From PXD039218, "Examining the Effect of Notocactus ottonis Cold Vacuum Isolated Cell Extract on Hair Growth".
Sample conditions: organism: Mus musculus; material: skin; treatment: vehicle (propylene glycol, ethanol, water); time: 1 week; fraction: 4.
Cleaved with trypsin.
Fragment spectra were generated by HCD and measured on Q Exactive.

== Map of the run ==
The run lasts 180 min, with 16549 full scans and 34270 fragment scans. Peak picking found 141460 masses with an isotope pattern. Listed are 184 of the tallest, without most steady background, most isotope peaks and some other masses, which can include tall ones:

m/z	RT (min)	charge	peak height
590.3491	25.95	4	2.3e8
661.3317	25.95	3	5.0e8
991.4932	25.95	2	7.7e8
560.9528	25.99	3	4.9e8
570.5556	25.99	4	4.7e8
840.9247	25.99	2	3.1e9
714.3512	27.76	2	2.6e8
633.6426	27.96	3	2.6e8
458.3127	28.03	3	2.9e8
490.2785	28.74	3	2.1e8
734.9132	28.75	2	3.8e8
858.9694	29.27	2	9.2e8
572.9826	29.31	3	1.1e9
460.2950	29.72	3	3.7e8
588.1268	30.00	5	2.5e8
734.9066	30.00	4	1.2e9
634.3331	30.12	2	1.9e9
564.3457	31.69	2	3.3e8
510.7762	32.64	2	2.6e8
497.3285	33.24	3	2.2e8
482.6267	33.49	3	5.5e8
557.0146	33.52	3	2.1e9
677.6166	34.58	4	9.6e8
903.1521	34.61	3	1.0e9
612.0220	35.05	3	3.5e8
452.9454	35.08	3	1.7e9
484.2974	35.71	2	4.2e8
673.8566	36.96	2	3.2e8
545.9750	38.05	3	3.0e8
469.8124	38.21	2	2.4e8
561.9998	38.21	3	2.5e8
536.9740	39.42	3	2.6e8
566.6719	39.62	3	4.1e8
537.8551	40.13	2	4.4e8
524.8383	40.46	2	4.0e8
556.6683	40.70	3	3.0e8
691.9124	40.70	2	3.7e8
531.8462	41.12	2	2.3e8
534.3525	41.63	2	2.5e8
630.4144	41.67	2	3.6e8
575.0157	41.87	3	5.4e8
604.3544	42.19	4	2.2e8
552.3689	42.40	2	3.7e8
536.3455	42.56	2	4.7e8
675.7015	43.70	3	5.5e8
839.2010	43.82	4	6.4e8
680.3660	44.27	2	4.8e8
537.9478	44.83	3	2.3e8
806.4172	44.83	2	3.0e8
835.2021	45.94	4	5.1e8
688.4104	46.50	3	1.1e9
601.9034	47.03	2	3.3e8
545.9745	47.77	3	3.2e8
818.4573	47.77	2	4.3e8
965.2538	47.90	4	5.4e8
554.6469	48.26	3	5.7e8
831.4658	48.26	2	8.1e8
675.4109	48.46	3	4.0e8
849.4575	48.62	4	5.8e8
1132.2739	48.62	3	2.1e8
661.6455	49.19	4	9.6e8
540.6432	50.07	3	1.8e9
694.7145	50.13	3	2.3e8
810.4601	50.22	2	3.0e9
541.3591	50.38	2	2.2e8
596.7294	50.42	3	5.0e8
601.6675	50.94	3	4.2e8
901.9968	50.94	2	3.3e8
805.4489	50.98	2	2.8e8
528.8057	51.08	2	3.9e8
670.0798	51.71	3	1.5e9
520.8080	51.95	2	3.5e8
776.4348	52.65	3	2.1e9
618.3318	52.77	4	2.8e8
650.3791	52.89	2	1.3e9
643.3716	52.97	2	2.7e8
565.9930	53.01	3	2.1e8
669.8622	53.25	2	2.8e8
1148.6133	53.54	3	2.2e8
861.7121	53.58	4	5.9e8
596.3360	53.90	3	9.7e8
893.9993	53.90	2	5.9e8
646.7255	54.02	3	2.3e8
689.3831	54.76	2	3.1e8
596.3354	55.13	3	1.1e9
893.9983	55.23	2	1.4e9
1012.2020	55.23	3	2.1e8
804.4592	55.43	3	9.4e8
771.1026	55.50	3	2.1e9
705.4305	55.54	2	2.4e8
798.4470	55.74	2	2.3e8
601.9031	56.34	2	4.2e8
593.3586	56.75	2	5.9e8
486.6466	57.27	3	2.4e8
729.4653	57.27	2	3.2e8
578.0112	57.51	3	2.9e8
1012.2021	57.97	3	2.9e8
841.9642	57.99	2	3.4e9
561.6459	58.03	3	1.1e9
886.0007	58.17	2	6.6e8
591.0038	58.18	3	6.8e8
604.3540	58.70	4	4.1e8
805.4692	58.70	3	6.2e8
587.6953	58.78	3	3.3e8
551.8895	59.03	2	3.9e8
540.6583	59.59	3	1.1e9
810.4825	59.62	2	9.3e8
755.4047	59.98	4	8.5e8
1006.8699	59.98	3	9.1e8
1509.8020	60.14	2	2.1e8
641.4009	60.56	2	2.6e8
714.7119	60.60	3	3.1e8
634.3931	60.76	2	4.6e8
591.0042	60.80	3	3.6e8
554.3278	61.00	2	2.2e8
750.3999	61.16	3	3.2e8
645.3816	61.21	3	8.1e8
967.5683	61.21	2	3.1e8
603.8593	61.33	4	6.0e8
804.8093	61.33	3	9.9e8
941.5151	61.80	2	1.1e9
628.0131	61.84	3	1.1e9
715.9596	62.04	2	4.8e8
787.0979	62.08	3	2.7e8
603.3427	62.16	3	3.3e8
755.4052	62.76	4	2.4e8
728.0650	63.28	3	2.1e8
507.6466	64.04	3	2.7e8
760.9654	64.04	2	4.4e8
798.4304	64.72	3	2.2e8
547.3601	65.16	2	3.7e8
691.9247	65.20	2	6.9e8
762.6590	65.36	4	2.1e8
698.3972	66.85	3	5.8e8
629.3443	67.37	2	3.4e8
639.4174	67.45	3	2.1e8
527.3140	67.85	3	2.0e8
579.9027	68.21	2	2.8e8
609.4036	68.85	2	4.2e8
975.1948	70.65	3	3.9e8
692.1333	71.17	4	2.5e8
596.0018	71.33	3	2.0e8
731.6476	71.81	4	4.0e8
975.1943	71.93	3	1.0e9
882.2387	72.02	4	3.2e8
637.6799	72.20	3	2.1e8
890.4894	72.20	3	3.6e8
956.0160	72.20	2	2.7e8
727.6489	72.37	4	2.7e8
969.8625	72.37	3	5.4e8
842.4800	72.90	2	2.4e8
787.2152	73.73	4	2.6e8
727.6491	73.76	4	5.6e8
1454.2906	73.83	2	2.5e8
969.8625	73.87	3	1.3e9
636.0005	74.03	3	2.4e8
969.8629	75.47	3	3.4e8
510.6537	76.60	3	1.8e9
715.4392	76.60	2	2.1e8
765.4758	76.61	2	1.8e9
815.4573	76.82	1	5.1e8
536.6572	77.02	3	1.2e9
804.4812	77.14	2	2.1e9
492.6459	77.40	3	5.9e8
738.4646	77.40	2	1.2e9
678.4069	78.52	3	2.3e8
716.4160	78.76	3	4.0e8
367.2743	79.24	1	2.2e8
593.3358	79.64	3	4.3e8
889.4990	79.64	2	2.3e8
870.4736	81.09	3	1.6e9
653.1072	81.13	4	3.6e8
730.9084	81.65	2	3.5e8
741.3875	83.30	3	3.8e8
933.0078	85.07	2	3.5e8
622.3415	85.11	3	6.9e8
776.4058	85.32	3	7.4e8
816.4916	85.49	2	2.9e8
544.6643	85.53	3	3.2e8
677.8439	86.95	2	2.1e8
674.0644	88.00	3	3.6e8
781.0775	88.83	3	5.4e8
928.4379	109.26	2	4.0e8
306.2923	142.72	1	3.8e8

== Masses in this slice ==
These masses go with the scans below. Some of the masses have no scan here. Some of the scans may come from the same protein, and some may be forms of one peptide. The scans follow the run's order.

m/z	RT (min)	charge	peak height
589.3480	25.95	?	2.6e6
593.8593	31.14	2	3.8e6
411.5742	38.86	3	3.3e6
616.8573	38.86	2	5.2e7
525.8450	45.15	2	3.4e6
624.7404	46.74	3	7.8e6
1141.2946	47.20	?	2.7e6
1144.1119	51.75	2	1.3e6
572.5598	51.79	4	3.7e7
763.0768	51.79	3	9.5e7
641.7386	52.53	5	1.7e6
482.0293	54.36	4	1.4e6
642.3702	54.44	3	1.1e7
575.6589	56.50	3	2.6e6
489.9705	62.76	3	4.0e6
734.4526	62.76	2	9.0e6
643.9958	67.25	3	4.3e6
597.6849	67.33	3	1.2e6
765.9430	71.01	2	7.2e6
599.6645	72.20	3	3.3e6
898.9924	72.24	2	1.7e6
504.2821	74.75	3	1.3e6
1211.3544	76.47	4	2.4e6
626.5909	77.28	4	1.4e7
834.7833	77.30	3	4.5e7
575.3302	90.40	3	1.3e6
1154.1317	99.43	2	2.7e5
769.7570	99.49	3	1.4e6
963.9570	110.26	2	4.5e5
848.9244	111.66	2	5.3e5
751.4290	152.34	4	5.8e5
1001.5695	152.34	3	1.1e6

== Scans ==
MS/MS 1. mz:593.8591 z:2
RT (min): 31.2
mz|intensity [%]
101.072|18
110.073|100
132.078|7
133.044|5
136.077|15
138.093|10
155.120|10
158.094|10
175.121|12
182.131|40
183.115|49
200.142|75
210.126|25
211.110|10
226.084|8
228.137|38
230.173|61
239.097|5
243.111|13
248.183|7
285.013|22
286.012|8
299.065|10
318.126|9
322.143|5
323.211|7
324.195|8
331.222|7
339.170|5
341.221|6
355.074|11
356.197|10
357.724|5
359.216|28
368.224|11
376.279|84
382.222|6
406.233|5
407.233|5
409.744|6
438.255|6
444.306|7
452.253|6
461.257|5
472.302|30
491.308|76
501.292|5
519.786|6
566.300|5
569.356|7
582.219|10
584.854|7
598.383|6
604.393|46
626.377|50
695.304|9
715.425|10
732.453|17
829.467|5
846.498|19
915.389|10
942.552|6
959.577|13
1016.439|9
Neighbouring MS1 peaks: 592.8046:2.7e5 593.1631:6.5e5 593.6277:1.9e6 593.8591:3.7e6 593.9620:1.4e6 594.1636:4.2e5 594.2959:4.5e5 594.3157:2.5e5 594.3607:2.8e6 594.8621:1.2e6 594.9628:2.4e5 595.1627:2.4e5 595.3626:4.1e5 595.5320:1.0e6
Identified fragments: [(101.072, "a(1)"), (200.142, "a(2)"), (210.126, "b(2)-H2O"), (211.110, "b(2)-NH3"), (228.137, "b(2)"), (230.173, "whole tag"), (243.111, "internal-NQ"), (323.211, "b(3)-H2O"), (324.195, "b(3)-NH3"), (341.221, "b(3)"), (356.197, "internal-LNQ"), (357.724, "y(4)-H2O^2"), (376.279, "y(1)"), (491.308, "y(2)"), (566.300, "b(5)-NH3"), (584.854, "precursor-H2O^2"), (604.393, "y(3)"), (715.425, "y(4)-NH3"), (732.453, "y(4)"), (829.467, "y(5)-NH3"), (846.498, "y(5)"), (942.552, "y(6)-NH3"), (959.577, "y(6)")]
Best candidate: QVLNQIDK[+229.1629], probability 0.99

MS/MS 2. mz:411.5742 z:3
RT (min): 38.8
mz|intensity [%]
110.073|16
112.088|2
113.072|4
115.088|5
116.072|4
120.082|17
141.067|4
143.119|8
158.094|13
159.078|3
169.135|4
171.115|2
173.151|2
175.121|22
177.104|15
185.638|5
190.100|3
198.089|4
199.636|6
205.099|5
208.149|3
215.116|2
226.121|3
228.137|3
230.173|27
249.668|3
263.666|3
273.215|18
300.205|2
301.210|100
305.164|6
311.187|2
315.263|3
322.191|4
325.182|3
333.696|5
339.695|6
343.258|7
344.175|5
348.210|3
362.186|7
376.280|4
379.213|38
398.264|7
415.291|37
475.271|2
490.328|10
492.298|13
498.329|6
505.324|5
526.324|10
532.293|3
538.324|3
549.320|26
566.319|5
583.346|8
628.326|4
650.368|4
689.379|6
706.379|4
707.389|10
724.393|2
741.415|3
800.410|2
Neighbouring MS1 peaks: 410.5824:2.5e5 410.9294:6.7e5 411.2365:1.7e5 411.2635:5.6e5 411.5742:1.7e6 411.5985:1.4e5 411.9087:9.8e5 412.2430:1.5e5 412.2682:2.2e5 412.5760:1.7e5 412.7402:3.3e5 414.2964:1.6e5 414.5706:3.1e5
Identified fragments: [(112.088, "imm. R-NH3"), (120.082, "imm. F"), (141.067, "internal-GT-H2O"), (143.119, "internal-GL-CO"), (158.094, "y(1)-NH3"), (159.078, "internal-GT"), (171.115, "internal-GL"), (175.121, "y(1)"), (177.104, "internal-GF-CO"), (205.099, "internal-GF"), (226.121, "internal-PQ"), (228.137, "internal-GLG"), (230.173, "whole tag"), (273.215, "a(1)"), (301.210, "b(1)"), (305.164, "y(2)-NH3"), (322.191, "y(2)"), (362.186, "y(3)-NH3"), (379.213, "y(3)"), (398.264, "b(2)"), (475.271, "y(4)-NH3"), (492.298, "y(4)"), (498.329, "a(3)"), (526.324, "b(3)"), (532.293, "y(5)-NH3"), (549.320, "y(5)"), (566.319, "b(4)-NH3"), (583.346, "b(4)"), (650.368, "y(6)"), (689.379, "y(7)-H2O"), (707.389, "y(7)"), (724.393, "b(6)-NH3"), (741.415, "b(6)")]
Best candidate: [+229.1629]-APQGTGLGFR, probability 0.99

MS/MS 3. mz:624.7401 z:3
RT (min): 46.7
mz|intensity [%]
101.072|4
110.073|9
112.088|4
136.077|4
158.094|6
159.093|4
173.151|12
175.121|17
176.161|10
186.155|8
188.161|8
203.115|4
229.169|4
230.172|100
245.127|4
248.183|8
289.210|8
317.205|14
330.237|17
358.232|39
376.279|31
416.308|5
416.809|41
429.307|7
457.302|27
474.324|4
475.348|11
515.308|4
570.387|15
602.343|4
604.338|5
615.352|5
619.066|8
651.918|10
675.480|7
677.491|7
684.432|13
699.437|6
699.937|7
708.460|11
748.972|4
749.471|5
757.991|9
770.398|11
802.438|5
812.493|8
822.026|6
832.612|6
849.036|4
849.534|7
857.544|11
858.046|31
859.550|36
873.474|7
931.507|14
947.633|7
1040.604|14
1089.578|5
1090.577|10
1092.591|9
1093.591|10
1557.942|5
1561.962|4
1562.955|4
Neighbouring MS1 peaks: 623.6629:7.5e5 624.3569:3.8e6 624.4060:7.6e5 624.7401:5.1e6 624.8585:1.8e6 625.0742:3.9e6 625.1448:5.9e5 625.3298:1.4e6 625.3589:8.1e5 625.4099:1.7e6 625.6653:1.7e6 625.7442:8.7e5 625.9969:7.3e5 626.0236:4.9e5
Identified fragments: [(101.072, "imm. Q"), (230.172, "whole tag"), (330.237, "a(1)"), (358.232, "b(1)"), (376.279, "y(1)"), (416.809, "y(3)^2"), (429.307, "a(2)"), (457.302, "b(2)"), (474.324, "y(4)^2"), (475.348, "y(2)"), (570.387, "b(3)"), (619.066, "precursor-NH3^3"), (651.918, "y(7)^2"), (684.432, "b(4)"), (699.437, "b(8)^2"), (699.937, "b(8)^2+i"), (708.460, "y(8)^2"), (748.972, "b(9)^2"), (749.471, "b(9)^2+i"), (757.991, "y(9)^2"), (812.493, "b(5)"), (832.612, "y(3)"), (947.633, "y(4)"), (1040.604, "b(7)")]
Best candidate: [+229.1629]-QVLNQIDK[+229.1629]VK[+229.1629], probability 0.99

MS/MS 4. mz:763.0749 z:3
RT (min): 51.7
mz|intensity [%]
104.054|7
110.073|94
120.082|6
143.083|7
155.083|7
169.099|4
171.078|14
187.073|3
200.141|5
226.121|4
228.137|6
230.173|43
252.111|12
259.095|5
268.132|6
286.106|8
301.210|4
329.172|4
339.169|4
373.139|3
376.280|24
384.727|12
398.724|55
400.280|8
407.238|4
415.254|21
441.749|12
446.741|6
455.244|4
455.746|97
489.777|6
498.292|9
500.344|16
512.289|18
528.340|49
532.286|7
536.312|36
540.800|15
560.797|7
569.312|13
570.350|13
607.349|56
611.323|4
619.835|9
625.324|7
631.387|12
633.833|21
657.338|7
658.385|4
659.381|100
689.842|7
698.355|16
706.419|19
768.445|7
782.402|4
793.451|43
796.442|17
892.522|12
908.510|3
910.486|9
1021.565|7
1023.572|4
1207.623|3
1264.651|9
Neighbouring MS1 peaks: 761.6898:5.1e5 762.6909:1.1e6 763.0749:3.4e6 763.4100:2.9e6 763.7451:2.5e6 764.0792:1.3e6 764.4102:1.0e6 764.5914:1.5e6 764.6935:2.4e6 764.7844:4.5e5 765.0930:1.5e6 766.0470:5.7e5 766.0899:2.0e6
Identified fragments: [(104.054, "imm. M"), (110.073, "imm. H"), (187.073, "internal-GE"), (200.141, "internal-NL-CO"), (228.137, "internal-NL"), (230.173, "whole tag"), (252.111, "internal-HN"), (259.095, "internal-EE"), (301.210, "b(1)"), (373.139, "internal-GGEE"), (376.280, "y(1)"), (398.724, "b(5)^2"), (415.254, "b(2)"), (446.741, "b(6)-H2O^2"), (455.746, "b(6)^2"), (500.344, "a(3)"), (512.289, "b(7)^2"), (528.340, "b(3)"), (532.286, "b(8)-NH3^2"), (536.312, "y(2)"), (540.800, "b(8)^2"), (560.797, "b(9)-NH3^2"), (569.312, "b(9)^2"), (607.349, "y(3)"), (625.324, "b(10)-NH3^2"), (631.387, "a(4)"), (633.833, "b(10)^2"), (659.381, "b(4)"), (689.842, "b(11)-NH3^2"), (698.355, "b(11)^2"), (706.419, "y(4)"), (768.445, "a(5)"), (782.402, "b(13)-H2O^2"), (793.451, "y(5)"), (796.442, "b(5)"), (892.522, "y(6)"), (910.486, "b(6)"), (1021.565, "y(7)"), (1023.572, "b(7)"), (1207.623, "y(9)"), (1264.651, "y(10)")]
Best candidate: [+229.1629]-ANLMHNLGGEEVSVAC[+57.0215]K[+229.1629], probability 0.99

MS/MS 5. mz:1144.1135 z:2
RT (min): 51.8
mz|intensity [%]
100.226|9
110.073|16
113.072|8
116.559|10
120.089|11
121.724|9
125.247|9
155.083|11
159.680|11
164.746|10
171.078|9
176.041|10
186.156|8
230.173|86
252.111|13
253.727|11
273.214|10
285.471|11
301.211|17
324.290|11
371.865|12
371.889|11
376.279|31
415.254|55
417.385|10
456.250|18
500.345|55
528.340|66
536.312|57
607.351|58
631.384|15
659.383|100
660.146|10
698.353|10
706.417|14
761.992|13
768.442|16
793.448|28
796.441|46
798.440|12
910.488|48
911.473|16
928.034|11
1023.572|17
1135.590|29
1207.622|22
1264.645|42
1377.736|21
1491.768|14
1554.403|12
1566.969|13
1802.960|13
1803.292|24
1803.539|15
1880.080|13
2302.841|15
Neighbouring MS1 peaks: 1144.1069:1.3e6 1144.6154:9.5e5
The same neutral mass as scan 4, in a different charge state and at about the same time. Shared peaks include that scan's b(11)^2, y(1), y(2), y(3), y(4), y(5), y(9) and y(10).
Identified fragments: [(110.073, "imm. H"), (230.173, "whole tag"), (252.111, "internal-HN"), (273.214, "a(1)"), (301.211, "b(1)"), (376.279, "y(1)"), (415.254, "b(2)"), (500.345, "a(3)"), (528.340, "b(3)"), (536.312, "y(2)"), (607.351, "y(3)"), (631.384, "a(4)"), (659.383, "b(4)"), (698.353, "b(11)^2"), (706.417, "y(4)"), (768.442, "a(5)"), (793.448, "y(5)"), (796.441, "b(5)"), (910.488, "b(6)"), (1023.572, "b(7)"), (1135.590, "precursor-NH3^2"), (1207.622, "y(9)"), (1264.645, "y(10)"), (1377.736, "y(11)"), (1491.768, "y(12)")]
Best candidate: [+229.1629]-ANLMHNLGGEEVSVAC[+57.0215]K[+229.1629], probability 0.99

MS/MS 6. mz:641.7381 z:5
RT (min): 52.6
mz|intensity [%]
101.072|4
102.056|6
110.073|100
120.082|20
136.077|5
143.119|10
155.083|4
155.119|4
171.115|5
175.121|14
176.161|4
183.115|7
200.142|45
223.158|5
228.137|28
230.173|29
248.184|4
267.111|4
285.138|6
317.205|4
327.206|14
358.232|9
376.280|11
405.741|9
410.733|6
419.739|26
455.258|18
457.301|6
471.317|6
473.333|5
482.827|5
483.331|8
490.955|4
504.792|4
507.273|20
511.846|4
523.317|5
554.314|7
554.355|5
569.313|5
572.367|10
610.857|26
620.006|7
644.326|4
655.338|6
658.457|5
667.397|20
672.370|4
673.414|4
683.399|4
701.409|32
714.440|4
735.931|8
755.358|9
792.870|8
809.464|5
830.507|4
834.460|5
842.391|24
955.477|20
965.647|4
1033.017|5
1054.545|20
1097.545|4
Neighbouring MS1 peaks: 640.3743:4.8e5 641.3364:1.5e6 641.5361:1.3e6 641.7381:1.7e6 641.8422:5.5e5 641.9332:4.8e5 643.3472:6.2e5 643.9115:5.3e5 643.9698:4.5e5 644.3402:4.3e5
Identified fragments: [(101.072, "imm. Q"), (102.056, "imm. E"), (110.073, "imm. H"), (120.082, "imm. F"), (143.119, "internal-AV-CO"), (171.115, "internal-AV"), (175.121, "y(1)"), (230.173, "whole tag"), (267.111, "internal-EH"), (285.138, "internal-FH"), (358.232, "b(1)"), (410.733, "b(5)-H2O^2"), (419.739, "b(5)^2"), (455.258, "b(6)^2"), (471.317, "b(2)"), (490.955, "y(10)^3"), (504.792, "b(7)^2"), (507.273, "y(4)"), (554.314, "y(7)^2"), (554.355, "b(3)-H2O"), (569.313, "b(8)^2"), (572.367, "b(3)"), (610.857, "y(8)^2"), (655.338, "b(10)^2"), (667.397, "y(9)^2"), (673.414, "a(4)"), (683.399, "b(4)-H2O"), (701.409, "b(4)"), (714.440, "internal-LK[+229.1629]QD"), (735.931, "y(10)^2"), (792.870, "b(12)^2"), (809.464, "y(11)^2"), (1033.017, "y(15)^2"), (1097.545, "y(16)^2")]
Best candidate: [+229.1629]-QLTEHAVEGDC[+57.0215]DFHILK[+229.1629]QDGQFR picked at isotope +3, probability 0.99

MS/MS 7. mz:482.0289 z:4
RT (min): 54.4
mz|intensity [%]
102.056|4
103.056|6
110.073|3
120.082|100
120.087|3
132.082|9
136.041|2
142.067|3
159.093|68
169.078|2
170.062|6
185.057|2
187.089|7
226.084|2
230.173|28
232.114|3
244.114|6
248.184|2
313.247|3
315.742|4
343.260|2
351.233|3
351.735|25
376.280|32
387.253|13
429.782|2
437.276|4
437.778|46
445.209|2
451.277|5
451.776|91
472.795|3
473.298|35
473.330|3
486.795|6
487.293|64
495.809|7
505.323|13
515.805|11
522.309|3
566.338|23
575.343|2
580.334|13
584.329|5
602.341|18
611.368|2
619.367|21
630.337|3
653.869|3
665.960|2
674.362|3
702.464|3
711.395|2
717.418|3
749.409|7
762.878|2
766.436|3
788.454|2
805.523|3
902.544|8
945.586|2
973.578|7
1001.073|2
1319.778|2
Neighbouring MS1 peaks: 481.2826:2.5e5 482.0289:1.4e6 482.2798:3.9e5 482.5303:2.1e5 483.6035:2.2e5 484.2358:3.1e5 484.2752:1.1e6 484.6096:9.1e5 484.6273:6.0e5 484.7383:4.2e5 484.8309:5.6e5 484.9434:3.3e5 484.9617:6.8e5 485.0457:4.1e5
Identified fragments: [(102.056, "imm. E"), (120.082, "imm. F"), (159.093, "imm. W"), (230.173, "whole tag"), (351.735, "b(2)^2"), (376.280, "y(1)"), (387.253, "b(3)^2"), (451.776, "b(4)^2"), (487.293, "b(5)^2"), (505.323, "y(2)"), (580.334, "b(6)^2"), (602.341, "y(3)-NH3"), (619.367, "y(3)"), (653.869, "b(7)^2"), (702.464, "b(2)"), (749.409, "y(4)-NH3"), (766.436, "y(4)"), (902.544, "b(4)"), (945.586, "a(5)"), (973.578, "b(5)")]
Best candidate: [+229.1629]-K[+229.1629]DAEAWFNEK[+229.1629], probability 0.99

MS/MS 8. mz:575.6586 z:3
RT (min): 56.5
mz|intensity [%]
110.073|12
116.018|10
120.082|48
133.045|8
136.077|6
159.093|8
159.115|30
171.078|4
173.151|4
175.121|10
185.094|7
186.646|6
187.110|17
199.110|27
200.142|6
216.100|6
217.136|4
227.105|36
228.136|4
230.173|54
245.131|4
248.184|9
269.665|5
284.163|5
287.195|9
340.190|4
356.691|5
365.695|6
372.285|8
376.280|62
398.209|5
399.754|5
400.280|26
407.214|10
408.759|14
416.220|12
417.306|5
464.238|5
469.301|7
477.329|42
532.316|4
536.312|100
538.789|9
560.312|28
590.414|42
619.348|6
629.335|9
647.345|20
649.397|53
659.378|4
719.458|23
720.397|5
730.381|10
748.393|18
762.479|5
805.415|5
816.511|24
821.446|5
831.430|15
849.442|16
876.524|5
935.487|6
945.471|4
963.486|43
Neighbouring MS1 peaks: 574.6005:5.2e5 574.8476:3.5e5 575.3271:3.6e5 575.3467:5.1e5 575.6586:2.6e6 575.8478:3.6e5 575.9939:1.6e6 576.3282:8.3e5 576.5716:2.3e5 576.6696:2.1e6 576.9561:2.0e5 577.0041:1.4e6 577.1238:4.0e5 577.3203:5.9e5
Identified fragments: [(133.045, "imm. C(cam)"), (200.142, "internal-NI-CO"), (216.100, "internal-TN"), (228.136, "internal-NI"), (230.173, "whole tag"), (287.195, "b(1)"), (372.285, "a(2)"), (376.280, "y(1)"), (400.280, "b(2)"), (532.316, "a(3)"), (536.312, "y(2)"), (560.312, "b(3)"), (619.348, "a(4)"), (629.335, "b(4)-H2O"), (647.345, "b(4)"), (649.397, "y(3)"), (720.397, "a(5)"), (730.381, "b(5)-H2O"), (748.393, "b(5)"), (762.479, "y(4)"), (821.446, "a(6)"), (831.430, "b(6)-H2O"), (849.442, "b(6)"), (876.524, "y(5)"), (935.487, "a(7)"), (945.471, "b(7)-H2O"), (963.486, "b(7)")]
Best candidate: [+229.1629]-GIC[+57.0215]STTNILC[+57.0215]K[+229.1629], probability 0.99

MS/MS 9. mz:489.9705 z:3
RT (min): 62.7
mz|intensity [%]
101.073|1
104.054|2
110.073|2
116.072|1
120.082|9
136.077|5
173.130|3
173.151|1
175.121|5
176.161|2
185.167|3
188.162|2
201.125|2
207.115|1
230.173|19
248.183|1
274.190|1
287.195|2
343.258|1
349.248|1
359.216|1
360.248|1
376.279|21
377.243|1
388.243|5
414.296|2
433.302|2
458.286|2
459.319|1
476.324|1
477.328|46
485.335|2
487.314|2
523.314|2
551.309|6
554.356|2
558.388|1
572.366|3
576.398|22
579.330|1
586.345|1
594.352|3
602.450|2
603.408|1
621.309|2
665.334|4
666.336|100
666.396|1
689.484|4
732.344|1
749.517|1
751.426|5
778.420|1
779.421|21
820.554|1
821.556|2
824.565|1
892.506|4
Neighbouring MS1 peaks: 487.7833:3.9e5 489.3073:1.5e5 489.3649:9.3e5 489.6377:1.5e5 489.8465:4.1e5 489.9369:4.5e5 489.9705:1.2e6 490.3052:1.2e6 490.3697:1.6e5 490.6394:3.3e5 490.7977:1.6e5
Identified fragments: [(136.077, "imm. Y"), (173.130, "internal-VT-CO"), (201.125, "internal-VT"), (230.173, "whole tag"), (287.195, "b(1)"), (360.248, "a(2)"), (376.279, "y(1)"), (388.243, "b(2)"), (459.319, "y(2)-H2O"), (477.328, "y(2)"), (523.314, "a(3)"), (551.309, "b(3)"), (558.388, "y(3)-H2O"), (576.398, "y(3)"), (666.336, "b(4)"), (689.484, "y(4)"), (751.426, "a(5)"), (779.421, "b(5)"), (892.506, "b(6)")]
Best candidate: [+229.1629]-GTYDILVTK[+229.1629], probability 0.99

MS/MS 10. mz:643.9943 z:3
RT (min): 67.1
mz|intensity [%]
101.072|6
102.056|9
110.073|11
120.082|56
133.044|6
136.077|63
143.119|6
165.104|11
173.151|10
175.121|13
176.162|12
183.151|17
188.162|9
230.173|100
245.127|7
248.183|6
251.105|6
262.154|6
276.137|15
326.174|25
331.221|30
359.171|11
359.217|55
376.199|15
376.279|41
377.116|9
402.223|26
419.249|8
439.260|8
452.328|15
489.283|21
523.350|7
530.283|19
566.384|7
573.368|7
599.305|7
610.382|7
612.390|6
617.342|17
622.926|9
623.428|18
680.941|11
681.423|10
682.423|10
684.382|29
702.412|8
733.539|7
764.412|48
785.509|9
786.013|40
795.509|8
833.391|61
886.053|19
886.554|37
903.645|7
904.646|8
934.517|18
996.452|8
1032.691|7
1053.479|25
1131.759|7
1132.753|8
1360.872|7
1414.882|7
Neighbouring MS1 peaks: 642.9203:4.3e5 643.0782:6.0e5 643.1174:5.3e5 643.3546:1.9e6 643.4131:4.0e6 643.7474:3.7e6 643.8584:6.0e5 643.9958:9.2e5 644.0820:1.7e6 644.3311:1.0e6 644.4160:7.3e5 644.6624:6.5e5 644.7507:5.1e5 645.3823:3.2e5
Identified fragments: [(101.072, "imm. Q"), (120.082, "imm. F"), (136.077, "imm. Y"), (175.121, "y(1)"), (230.173, "whole tag"), (245.127, "y(2)-NH3"), (262.154, "y(2)"), (359.171, "y(3)-NH3"), (376.199, "y(3)"), (402.223, "b(2)"), (489.283, "y(4)"), (530.283, "b(3)"), (599.305, "b(4)-H2O"), (617.342, "y(5)"), (764.412, "y(6)"), (833.391, "b(6)"), (934.517, "y(8)"), (996.452, "b(7)"), (1053.479, "b(8)")]
Best candidate: [+229.1629]-GDQSTDYGIFQINSR, probability 0.99

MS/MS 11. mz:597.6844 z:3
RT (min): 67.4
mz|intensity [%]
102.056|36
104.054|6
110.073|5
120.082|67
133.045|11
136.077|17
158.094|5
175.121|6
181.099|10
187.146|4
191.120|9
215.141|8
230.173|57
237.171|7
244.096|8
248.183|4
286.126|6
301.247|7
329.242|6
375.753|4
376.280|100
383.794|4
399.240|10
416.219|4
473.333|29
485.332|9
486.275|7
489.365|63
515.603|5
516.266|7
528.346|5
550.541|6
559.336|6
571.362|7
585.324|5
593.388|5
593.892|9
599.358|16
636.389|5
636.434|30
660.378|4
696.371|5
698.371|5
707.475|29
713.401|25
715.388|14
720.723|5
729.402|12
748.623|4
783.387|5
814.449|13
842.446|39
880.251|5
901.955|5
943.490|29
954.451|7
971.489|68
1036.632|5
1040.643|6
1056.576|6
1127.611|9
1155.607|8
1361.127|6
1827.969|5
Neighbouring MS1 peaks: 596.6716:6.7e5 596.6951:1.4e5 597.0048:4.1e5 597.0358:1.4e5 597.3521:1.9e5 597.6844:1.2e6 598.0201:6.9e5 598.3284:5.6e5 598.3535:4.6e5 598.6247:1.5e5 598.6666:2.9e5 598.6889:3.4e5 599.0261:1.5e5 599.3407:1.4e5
Identified fragments: [(102.056, "imm. E"), (120.082, "imm. F"), (191.120, "b(3)-H2O^2"), (230.173, "whole tag"), (244.096, "internal-NE"), (376.280, "y(1)"), (399.240, "b(3)"), (486.275, "b(4)"), (489.365, "y(2)"), (571.362, "a(5)"), (599.358, "b(5)"), (636.434, "y(3)"), (696.371, "b(6)-NH3"), (707.475, "y(4)"), (713.401, "b(6)"), (814.449, "a(7)"), (842.446, "b(7)"), (943.490, "a(8)"), (971.489, "b(8)"), (1127.611, "a(10)"), (1155.607, "b(10)")]
Best candidate: RIESLNEEIAFLK[+229.1629], probability 0.99

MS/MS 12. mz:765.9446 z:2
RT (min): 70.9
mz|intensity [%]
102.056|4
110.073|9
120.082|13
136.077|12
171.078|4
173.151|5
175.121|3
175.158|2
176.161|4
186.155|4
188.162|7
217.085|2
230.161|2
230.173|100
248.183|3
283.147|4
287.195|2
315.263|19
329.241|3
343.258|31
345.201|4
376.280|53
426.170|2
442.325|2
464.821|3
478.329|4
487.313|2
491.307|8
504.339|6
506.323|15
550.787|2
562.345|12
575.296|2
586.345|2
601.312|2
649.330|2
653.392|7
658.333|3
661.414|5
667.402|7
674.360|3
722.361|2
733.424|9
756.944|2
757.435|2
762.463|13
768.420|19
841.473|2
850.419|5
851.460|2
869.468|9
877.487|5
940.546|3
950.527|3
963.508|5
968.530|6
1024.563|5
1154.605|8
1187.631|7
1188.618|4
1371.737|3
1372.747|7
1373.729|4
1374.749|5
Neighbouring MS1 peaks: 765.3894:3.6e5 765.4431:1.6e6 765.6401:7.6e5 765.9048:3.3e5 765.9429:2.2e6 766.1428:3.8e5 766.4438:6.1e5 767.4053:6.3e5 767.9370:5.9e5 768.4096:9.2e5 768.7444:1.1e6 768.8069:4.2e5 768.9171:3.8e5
Identified fragments: no assignments
Best candidate: unknown

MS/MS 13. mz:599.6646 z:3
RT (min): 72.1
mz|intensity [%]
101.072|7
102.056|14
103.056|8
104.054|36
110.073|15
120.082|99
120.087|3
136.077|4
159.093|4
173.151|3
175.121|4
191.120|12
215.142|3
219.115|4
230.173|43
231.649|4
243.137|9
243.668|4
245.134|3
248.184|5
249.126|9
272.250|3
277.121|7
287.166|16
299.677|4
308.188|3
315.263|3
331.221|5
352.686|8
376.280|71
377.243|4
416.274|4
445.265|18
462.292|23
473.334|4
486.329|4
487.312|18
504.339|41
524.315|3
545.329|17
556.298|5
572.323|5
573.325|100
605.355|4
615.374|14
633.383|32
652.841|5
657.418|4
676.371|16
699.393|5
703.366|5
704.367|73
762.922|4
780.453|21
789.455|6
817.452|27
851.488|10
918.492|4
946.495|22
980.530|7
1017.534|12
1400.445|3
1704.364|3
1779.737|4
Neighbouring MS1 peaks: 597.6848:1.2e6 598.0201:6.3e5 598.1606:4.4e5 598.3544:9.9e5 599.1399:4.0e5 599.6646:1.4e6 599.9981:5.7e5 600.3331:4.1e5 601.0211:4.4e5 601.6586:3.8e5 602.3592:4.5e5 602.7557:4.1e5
Identified fragments: [(101.072, "imm. Q"), (102.056, "imm. E"), (104.054, "imm. M"), (120.082, "imm. F"), (191.120, "internal-AF-CO"), (215.142, "internal-LE-CO"), (219.115, "internal-AF"), (230.173, "whole tag"), (243.137, "internal-LE"), (245.134, "internal-ML"), (249.126, "internal-FE-CO"), (277.121, "internal-FE"), (308.188, "y(3)-H2O^2"), (331.221, "b(1)"), (376.280, "y(1)"), (445.265, "b(2)"), (486.329, "y(2)-H2O"), (487.312, "y(2)-NH3"), (504.339, "y(2)"), (545.329, "a(3)"), (556.298, "b(3)-NH3"), (573.325, "b(3)"), (615.374, "y(3)-H2O"), (633.383, "y(3)"), (676.371, "a(4)"), (704.367, "b(4)"), (780.453, "y(4)"), (789.455, "a(5)"), (817.452, "b(5)"), (851.488, "y(5)"), (946.495, "b(6)"), (980.530, "y(6)"), (1017.534, "b(7)")]
Best candidate: [+229.1629]-TNQMLEAFEQK[+229.1629], probability 0.99

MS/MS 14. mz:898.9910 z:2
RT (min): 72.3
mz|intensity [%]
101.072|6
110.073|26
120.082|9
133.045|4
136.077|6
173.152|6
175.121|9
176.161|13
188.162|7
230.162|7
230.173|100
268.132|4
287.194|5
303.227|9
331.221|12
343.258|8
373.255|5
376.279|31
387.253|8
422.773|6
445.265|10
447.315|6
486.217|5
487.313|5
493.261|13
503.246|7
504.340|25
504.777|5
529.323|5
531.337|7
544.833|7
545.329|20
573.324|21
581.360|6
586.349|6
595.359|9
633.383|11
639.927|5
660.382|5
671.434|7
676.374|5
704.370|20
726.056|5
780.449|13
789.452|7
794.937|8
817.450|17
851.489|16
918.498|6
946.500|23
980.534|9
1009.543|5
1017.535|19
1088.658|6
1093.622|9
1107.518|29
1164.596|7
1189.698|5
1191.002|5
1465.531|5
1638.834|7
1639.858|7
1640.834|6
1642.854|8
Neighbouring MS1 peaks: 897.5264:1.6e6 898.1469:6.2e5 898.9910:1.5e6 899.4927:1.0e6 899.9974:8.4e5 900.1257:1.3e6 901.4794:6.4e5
The same neutral mass as scan 13, at another charge and at about the same time. Recurring here: that scan's b(6), b(7), y(1), y(2), y(3), y(4), y(5) and y(6).
Identified fragments: [(101.072, "imm. Q"), (120.082, "imm. F"), (230.173, "whole tag"), (303.227, "a(1)"), (331.221, "b(1)"), (376.279, "y(1)"), (445.265, "b(2)"), (487.313, "y(2)-NH3"), (504.340, "y(2)"), (545.329, "a(3)"), (573.324, "b(3)"), (633.383, "y(3)"), (676.374, "a(4)"), (704.370, "b(4)"), (780.449, "y(4)"), (789.452, "a(5)"), (817.450, "b(5)"), (851.489, "y(5)"), (918.498, "a(6)"), (946.500, "b(6)"), (980.534, "y(6)"), (1017.535, "b(7)"), (1093.622, "y(7)"), (1164.596, "b(8)")]
Best candidate: [+229.1629]-TNQMLEAFEQK[+229.1629], probability 0.99

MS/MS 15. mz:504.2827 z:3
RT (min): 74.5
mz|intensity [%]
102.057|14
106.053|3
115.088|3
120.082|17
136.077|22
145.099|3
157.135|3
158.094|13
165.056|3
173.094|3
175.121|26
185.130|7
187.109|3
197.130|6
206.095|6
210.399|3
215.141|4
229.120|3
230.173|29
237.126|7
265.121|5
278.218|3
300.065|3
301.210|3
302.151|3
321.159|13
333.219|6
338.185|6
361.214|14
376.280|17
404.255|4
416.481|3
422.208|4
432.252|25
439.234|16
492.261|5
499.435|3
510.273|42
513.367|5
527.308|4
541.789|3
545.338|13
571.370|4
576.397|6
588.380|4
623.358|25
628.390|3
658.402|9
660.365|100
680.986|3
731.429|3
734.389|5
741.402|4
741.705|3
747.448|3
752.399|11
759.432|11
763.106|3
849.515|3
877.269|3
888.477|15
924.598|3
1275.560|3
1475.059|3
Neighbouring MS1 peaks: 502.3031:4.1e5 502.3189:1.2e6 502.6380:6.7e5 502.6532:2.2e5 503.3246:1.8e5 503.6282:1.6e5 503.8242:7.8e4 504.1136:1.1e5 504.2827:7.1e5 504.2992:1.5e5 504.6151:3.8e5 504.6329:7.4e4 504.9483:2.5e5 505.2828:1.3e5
Identified fragments: [(102.057, "imm. E"), (136.077, "imm. Y"), (145.099, "internal-AT-CO"), (157.135, "internal-AL-CO"), (158.094, "y(1)-NH3"), (173.094, "internal-AT"), (175.121, "y(1)"), (185.130, "internal-AL"), (229.120, "internal-LD"), (230.173, "whole tag"), (237.126, "internal-TY-CO"), (265.121, "internal-TY"), (321.159, "y(2)-NH3"), (333.219, "a(1)"), (338.185, "y(2)"), (361.214, "b(1)"), (404.255, "a(2)"), (422.208, "y(3)-NH3"), (432.252, "b(2)"), (439.234, "y(3)"), (492.261, "y(4)-H2O"), (510.273, "y(4)"), (545.338, "b(3)"), (623.358, "y(5)"), (660.365, "b(4)"), (734.389, "y(6)-H2O"), (752.399, "y(6)"), (759.432, "b(5)"), (888.477, "b(6)")]
Best candidate: [+229.1629]-MALDVEIATYR, probability 0.99

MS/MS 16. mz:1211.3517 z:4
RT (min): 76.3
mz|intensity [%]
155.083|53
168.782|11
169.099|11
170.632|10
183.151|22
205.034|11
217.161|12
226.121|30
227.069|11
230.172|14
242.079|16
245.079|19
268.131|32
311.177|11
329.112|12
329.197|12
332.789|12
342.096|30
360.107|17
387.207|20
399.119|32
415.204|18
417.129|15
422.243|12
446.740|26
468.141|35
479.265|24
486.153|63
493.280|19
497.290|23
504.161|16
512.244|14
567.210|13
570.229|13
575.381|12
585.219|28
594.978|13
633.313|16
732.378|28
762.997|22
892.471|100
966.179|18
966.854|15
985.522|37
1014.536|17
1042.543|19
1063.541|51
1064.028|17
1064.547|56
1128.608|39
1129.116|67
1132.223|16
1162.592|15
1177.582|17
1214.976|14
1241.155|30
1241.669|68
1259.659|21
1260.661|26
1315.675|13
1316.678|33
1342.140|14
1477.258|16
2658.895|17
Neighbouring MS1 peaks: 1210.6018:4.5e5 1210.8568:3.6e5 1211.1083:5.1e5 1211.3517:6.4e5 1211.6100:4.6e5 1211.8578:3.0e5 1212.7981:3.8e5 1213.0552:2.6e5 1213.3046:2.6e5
Identified fragments: no assignments
Best candidate: none found

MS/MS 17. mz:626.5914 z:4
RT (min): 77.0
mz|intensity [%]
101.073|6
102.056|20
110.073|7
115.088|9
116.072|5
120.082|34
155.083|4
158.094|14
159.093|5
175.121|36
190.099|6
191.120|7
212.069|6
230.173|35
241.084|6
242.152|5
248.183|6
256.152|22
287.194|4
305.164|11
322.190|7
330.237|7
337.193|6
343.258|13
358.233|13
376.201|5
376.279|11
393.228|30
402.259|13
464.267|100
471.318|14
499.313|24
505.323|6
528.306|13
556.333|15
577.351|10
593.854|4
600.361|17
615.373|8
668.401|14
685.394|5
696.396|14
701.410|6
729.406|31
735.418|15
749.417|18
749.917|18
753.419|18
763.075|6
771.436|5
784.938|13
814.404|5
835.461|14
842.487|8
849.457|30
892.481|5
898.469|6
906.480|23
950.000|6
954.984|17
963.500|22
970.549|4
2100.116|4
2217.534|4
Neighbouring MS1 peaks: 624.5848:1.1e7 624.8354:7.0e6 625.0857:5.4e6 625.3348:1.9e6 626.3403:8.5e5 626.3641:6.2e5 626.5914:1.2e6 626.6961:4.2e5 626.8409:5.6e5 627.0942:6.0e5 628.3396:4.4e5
Identified fragments: [(101.073, "imm. Q"), (102.056, "imm. E"), (120.082, "imm. F"), (158.094, "y(1)-NH3"), (175.121, "y(1)"), (230.173, "whole tag"), (242.152, "internal-IQ"), (305.164, "y(2)-NH3"), (322.190, "y(2)"), (343.258, "b(1)"), (376.201, "y(3)-NH3"), (393.228, "y(3)"), (464.267, "y(4)"), (471.318, "b(2)"), (577.351, "y(5)"), (600.361, "b(3)"), (701.410, "a(4)"), (729.406, "b(4)"), (749.417, "b(10)^2"), (749.917, "b(10)^2+i"), (784.938, "b(11)^2"), (842.487, "b(5)"), (849.457, "b(12)^2"), (906.480, "b(13)^2"), (954.984, "b(14)-NH3^2"), (963.500, "b(14)^2"), (970.549, "b(6)")]
Best candidate: [+229.1629]-LQEEIQLREEAENNLAAFR picked at isotope +1, probability 0.99

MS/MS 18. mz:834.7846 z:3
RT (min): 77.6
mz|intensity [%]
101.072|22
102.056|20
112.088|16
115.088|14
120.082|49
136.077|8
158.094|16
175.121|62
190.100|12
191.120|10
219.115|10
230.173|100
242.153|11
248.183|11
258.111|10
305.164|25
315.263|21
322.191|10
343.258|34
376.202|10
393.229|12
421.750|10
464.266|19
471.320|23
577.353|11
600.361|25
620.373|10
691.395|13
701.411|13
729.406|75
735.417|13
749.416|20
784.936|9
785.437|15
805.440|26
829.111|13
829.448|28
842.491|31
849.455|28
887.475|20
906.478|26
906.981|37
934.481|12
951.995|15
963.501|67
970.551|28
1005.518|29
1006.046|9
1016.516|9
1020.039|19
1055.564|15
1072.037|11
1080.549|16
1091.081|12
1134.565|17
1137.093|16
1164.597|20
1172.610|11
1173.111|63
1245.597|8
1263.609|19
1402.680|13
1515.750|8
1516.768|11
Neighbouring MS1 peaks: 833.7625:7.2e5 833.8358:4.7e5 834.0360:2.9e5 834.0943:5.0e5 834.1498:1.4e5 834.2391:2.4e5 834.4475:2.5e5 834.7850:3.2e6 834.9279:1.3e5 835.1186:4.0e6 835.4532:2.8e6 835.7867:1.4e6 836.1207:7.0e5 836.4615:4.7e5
Identified fragments: [(101.072, "imm. Q"), (102.056, "imm. E"), (112.088, "imm. R-NH3"), (120.082, "imm. F"), (158.094, "y(1)-NH3"), (175.121, "y(1)"), (191.120, "internal-AF-CO"), (219.115, "internal-AF"), (230.173, "whole tag"), (242.153, "internal-IQ"), (258.111, "internal-QE"), (305.164, "y(2)-NH3"), (315.263, "a(1)"), (322.191, "y(2)"), (343.258, "b(1)"), (376.202, "y(3)-NH3"), (393.229, "y(3)"), (464.266, "y(4)"), (471.320, "b(2)"), (577.353, "y(5)"), (600.361, "b(3)"), (620.373, "b(8)^2"), (691.395, "y(6)"), (701.411, "a(4)"), (729.406, "b(4)"), (749.416, "b(10)^2"), (784.936, "b(11)^2"), (785.437, "b(11)^2+i"), (805.440, "y(7)"), (829.111, "precursor-NH3^3"), (829.448, "precursor-NH3^3+i"), (842.491, "b(5)"), (849.455, "b(12)^2"), (887.475, "y(15)^2"), (906.478, "b(13)^2"), (906.981, "b(13)^2+i"), (934.481, "y(8)"), (951.995, "y(16)^2"), (963.501, "b(14)^2"), (970.551, "b(6)"), (1005.518, "y(9)"), (1016.516, "y(17)^2"), (1020.039, "b(15)^2"), (1055.564, "b(16)^2"), (1072.037, "y(18)-NH3^2"), (1080.549, "y(18)^2"), (1091.081, "b(17)^2"), (1134.565, "y(10)"), (1245.597, "y(11)-H2O"), (1263.609, "y(11)"), (1402.680, "y(12)-NH3")]
Best candidate: [+229.1629]-LQEEIQLREEAENNLAAFR, probability 0.99

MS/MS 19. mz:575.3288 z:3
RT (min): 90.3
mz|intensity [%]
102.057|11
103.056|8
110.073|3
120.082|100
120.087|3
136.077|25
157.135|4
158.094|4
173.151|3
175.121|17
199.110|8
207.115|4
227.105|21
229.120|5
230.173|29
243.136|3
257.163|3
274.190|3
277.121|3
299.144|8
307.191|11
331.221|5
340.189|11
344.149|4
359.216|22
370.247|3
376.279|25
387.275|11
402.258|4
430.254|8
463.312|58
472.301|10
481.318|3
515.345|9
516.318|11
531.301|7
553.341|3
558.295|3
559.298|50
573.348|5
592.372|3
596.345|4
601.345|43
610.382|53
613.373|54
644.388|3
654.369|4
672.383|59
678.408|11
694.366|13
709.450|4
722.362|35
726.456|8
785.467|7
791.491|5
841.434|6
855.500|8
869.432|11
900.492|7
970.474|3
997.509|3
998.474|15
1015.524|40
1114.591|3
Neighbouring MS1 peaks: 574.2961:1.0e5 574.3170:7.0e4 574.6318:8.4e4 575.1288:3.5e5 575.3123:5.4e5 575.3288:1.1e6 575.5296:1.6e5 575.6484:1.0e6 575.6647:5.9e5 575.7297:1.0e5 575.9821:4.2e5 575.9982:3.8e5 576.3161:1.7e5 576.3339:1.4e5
Identified fragments: [(102.057, "imm. E"), (120.082, "imm. F"), (229.120, "internal-LD"), (230.173, "whole tag"), (243.136, "internal-LE"), (331.221, "a(1)"), (344.149, "internal-LDD"), (359.216, "b(1)"), (376.279, "y(1)"), (463.312, "y(2)"), (472.301, "b(2)"), (573.348, "a(3)"), (592.372, "y(3)-H2O"), (601.345, "b(3)"), (610.382, "y(3)"), (644.388, "a(4)"), (654.369, "b(4)-H2O"), (672.383, "b(4)"), (709.450, "y(4)"), (785.467, "b(5)"), (900.492, "b(6)"), (997.509, "b(7)-H2O"), (1015.524, "b(7)"), (1114.591, "b(8)")]
Best candidate: [+229.1629]-ELEALDDVFSK[+229.1629], probability 0.99
Likely also present: [+229.1629]-EAEYFELPELVR, 3+, precursor 575.31. Ions: y(1) 175.121, y(2) 274.190, y(3) 387.275, b(2) 430.254, y(4) 516.318, b(3) 559.298, y(5) 613.373, b(4) 722.362, y(6) 726.456, y(7) 855.500, b(5) 869.432, b(6) 998.474

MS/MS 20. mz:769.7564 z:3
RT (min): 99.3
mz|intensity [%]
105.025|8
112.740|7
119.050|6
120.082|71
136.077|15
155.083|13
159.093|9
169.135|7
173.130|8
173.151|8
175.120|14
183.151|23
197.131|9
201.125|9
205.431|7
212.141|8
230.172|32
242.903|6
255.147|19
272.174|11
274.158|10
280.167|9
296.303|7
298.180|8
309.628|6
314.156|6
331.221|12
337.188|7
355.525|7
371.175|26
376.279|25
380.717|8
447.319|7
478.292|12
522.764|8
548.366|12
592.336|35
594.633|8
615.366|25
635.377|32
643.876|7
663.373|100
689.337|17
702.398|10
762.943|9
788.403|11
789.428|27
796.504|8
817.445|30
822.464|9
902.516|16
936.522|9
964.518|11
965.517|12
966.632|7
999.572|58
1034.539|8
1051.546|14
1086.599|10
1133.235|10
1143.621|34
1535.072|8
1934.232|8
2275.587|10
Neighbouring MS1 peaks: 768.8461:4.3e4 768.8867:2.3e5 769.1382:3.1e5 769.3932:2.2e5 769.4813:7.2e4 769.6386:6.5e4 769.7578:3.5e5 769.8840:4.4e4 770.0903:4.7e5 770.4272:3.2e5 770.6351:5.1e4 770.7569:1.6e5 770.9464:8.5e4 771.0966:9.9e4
Identified fragments: [(120.082, "imm. F"), (155.083, "internal-PG"), (169.135, "internal-PV-CO"), (173.130, "internal-SL-CO"), (175.120, "y(1)"), (197.131, "internal-PV"), (201.125, "internal-SL"), (230.172, "whole tag"), (255.147, "y(2)-NH3"), (272.174, "y(2)"), (280.167, "internal-SPL-H2O"), (298.180, "internal-SPL"), (331.221, "b(1)"), (478.292, "b(2)"), (592.336, "b(4)"), (615.366, "y(5)"), (635.377, "a(5)"), (663.373, "b(5)"), (702.398, "y(6)"), (789.428, "y(7)"), (817.445, "b(7)"), (902.516, "y(8)"), (936.522, "a(8)"), (964.518, "b(8)"), (965.517, "b(8)+i"), (999.572, "y(9)"), (1051.546, "b(9)"), (1086.599, "y(10)"), (1143.621, "y(11)")]
Best candidate: [+229.1629]-TFGGAPGFSLGSPLSSPVFPR, probability 0.99

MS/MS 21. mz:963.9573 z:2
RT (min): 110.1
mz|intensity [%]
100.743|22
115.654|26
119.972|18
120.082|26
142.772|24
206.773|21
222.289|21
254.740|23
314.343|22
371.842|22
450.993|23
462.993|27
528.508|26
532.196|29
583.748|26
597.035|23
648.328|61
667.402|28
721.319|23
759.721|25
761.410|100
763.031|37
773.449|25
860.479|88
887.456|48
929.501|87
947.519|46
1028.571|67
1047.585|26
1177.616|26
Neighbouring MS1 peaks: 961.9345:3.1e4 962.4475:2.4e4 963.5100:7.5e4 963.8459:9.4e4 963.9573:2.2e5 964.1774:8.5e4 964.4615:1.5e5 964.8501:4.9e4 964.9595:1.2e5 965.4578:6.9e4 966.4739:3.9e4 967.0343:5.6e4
Identified fragments: [(648.328, "b(4)"), (761.410, "b(5)"), (860.479, "b(6)"), (929.501, "b(7)-H2O"), (947.519, "b(7)"), (1028.571, "b(8)-H2O"), (1177.616, "b(9)")]
Best candidate: [+229.1629]-AMESLVSVMTDEEGAE, probability 0.90

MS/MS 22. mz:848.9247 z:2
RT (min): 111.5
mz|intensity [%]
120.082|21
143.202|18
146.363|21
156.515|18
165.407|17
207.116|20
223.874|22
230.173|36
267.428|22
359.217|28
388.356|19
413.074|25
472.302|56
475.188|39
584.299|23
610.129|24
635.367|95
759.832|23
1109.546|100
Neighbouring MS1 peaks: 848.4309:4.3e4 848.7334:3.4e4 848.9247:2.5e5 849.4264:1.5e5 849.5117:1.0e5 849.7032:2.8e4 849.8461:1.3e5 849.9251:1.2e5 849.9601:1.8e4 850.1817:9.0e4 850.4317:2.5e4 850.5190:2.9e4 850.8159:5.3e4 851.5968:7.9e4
Identified fragments: [(120.082, "imm. F"), (359.217, "b(1)"), (472.302, "b(2)"), (635.367, "b(3)"), (1109.546, "b(7)")]
Best candidate: [+229.1629]-ELYPDFDLNLND, probability 0.90

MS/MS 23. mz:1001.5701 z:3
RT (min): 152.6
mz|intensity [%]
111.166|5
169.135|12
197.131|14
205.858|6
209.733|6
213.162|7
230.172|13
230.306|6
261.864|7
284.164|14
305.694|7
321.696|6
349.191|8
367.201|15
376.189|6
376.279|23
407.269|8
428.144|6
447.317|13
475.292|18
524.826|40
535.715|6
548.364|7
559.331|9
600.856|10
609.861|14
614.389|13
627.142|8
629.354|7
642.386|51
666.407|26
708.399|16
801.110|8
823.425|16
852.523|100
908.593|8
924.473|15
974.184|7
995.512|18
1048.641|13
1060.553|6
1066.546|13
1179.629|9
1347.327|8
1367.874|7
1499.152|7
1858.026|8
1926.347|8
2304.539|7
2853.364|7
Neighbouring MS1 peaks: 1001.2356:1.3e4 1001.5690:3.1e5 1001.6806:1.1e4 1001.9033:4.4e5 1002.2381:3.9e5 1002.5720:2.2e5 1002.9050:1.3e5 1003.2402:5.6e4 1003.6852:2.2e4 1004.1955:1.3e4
Identified fragments: [(169.135, "internal-VP-CO"), (197.131, "internal-VP"), (213.162, "internal-LV"), (230.172, "whole tag"), (284.164, "internal-PVS"), (376.189, "internal-VEF"), (376.279, "y(1)"), (407.269, "internal-VPLP"), (447.317, "y(2)"), (548.364, "y(3)"), (614.389, "a(4)"), (642.386, "b(4)"), (708.399, "y(4)"), (823.425, "y(5)"), (852.523, "b(6)"), (924.473, "y(6)"), (995.512, "y(7)"), (1048.641, "b(8)"), (1066.546, "y(8)"), (1179.629, "y(9)")]
Best candidate: [+229.1629]-AQNVPLPVSTLVEFVIAATDC[+57.0215]TAK[+229.1629], probability 0.99

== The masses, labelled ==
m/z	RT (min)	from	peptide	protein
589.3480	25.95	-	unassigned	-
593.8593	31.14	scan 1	QVLNQIDK[+229.1629]	Ahsg
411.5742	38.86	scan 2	[+229.1629]-APQGTGLGFR	Ahsg
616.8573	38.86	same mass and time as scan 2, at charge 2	[+229.1629]-APQGTGLGFR	Ahsg
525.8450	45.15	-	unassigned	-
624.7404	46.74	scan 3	[+229.1629]-QVLNQIDK[+229.1629]VK[+229.1629]	Ahsg
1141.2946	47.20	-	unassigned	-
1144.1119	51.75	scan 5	[+229.1629]-ANLMHNLGGEEVSVAC[+57.0215]K[+229.1629]	Ahsg
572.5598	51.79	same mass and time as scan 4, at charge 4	[+229.1629]-ANLMHNLGGEEVSVAC[+57.0215]K[+229.1629]	Ahsg
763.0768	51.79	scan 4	[+229.1629]-ANLMHNLGGEEVSVAC[+57.0215]K[+229.1629]	Ahsg
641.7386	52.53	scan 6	[+229.1629]-QLTEHAVEGDC[+57.0215]DFHILK[+229.1629]QDGQFR picked at isotope +3	Ahsg
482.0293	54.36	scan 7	[+229.1629]-K[+229.1629]DAEAWFNEK[+229.1629]	KRT10 of Homo sapiens (or a close relative), a contaminant
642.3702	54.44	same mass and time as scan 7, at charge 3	[+229.1629]-K[+229.1629]DAEAWFNEK[+229.1629]	KRT10 of Homo sapiens (or a close relative), a contaminant
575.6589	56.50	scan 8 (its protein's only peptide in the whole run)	[+229.1629]-GIC[+57.0215]STTNILC[+57.0215]K[+229.1629]	Rnase4 (rests on one peptide)
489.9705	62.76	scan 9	[+229.1629]-GTYDILVTK[+229.1629]	Prkar2a
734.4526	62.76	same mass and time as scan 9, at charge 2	[+229.1629]-GTYDILVTK[+229.1629]	Prkar2a
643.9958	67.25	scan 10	[+229.1629]-GDQSTDYGIFQINSR	Lyz2
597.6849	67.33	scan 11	RIESLNEEIAFLK[+229.1629]	Des
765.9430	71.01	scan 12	unassigned	-
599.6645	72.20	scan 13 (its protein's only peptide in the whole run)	[+229.1629]-TNQMLEAFEQK[+229.1629]	Npl (rests on one peptide)
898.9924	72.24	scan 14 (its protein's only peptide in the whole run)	[+229.1629]-TNQMLEAFEQK[+229.1629]	Npl (rests on one peptide)
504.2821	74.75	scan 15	[+229.1629]-MALDVEIATYR	Des
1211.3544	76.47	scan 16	unassigned	-
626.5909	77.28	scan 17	[+229.1629]-LQEEIQLREEAENNLAAFR picked at isotope +1	Des
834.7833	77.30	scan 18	[+229.1629]-LQEEIQLREEAENNLAAFR	Des
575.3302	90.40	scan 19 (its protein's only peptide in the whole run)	[+229.1629]-ELEALDDVFSK[+229.1629]	Nenf (rests on one peptide)
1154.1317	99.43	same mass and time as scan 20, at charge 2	[+229.1629]-TFGGAPGFSLGSPLSSPVFPR	Des
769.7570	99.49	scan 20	[+229.1629]-TFGGAPGFSLGSPLSSPVFPR	Des
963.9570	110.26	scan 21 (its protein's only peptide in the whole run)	[+229.1629]-AMESLVSVMTDEEGAE	Dmd (rests on one peptide)
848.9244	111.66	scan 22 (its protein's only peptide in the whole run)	[+229.1629]-ELYPDFDLNLND	Swi5 (rests on one peptide)
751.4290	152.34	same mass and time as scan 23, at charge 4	[+229.1629]-AQNVPLPVSTLVEFVIAATDC[+57.0215]TAK[+229.1629]	Ahsg
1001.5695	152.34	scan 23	[+229.1629]-AQNVPLPVSTLVEFVIAATDC[+57.0215]TAK[+229.1629]	Ahsg

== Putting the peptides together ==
- Scans 1, 2, 3, 4, 5, 6 and 23: 6 peptides of Alpha-2-HS-glycoprotein (Ahsg, P29699, Mus musculus). These scans cover residues 19-28, 58-67, 104-126, 188-211 and 232-248 of its 345 residues.
- Scans 11, 15, 17, 18 and 20: 4 peptides of Desmin (Des, P31001, Mus musculus). These scans cover residues 17-37, 193-211, 227-239 and 395-405 of its 469 residues.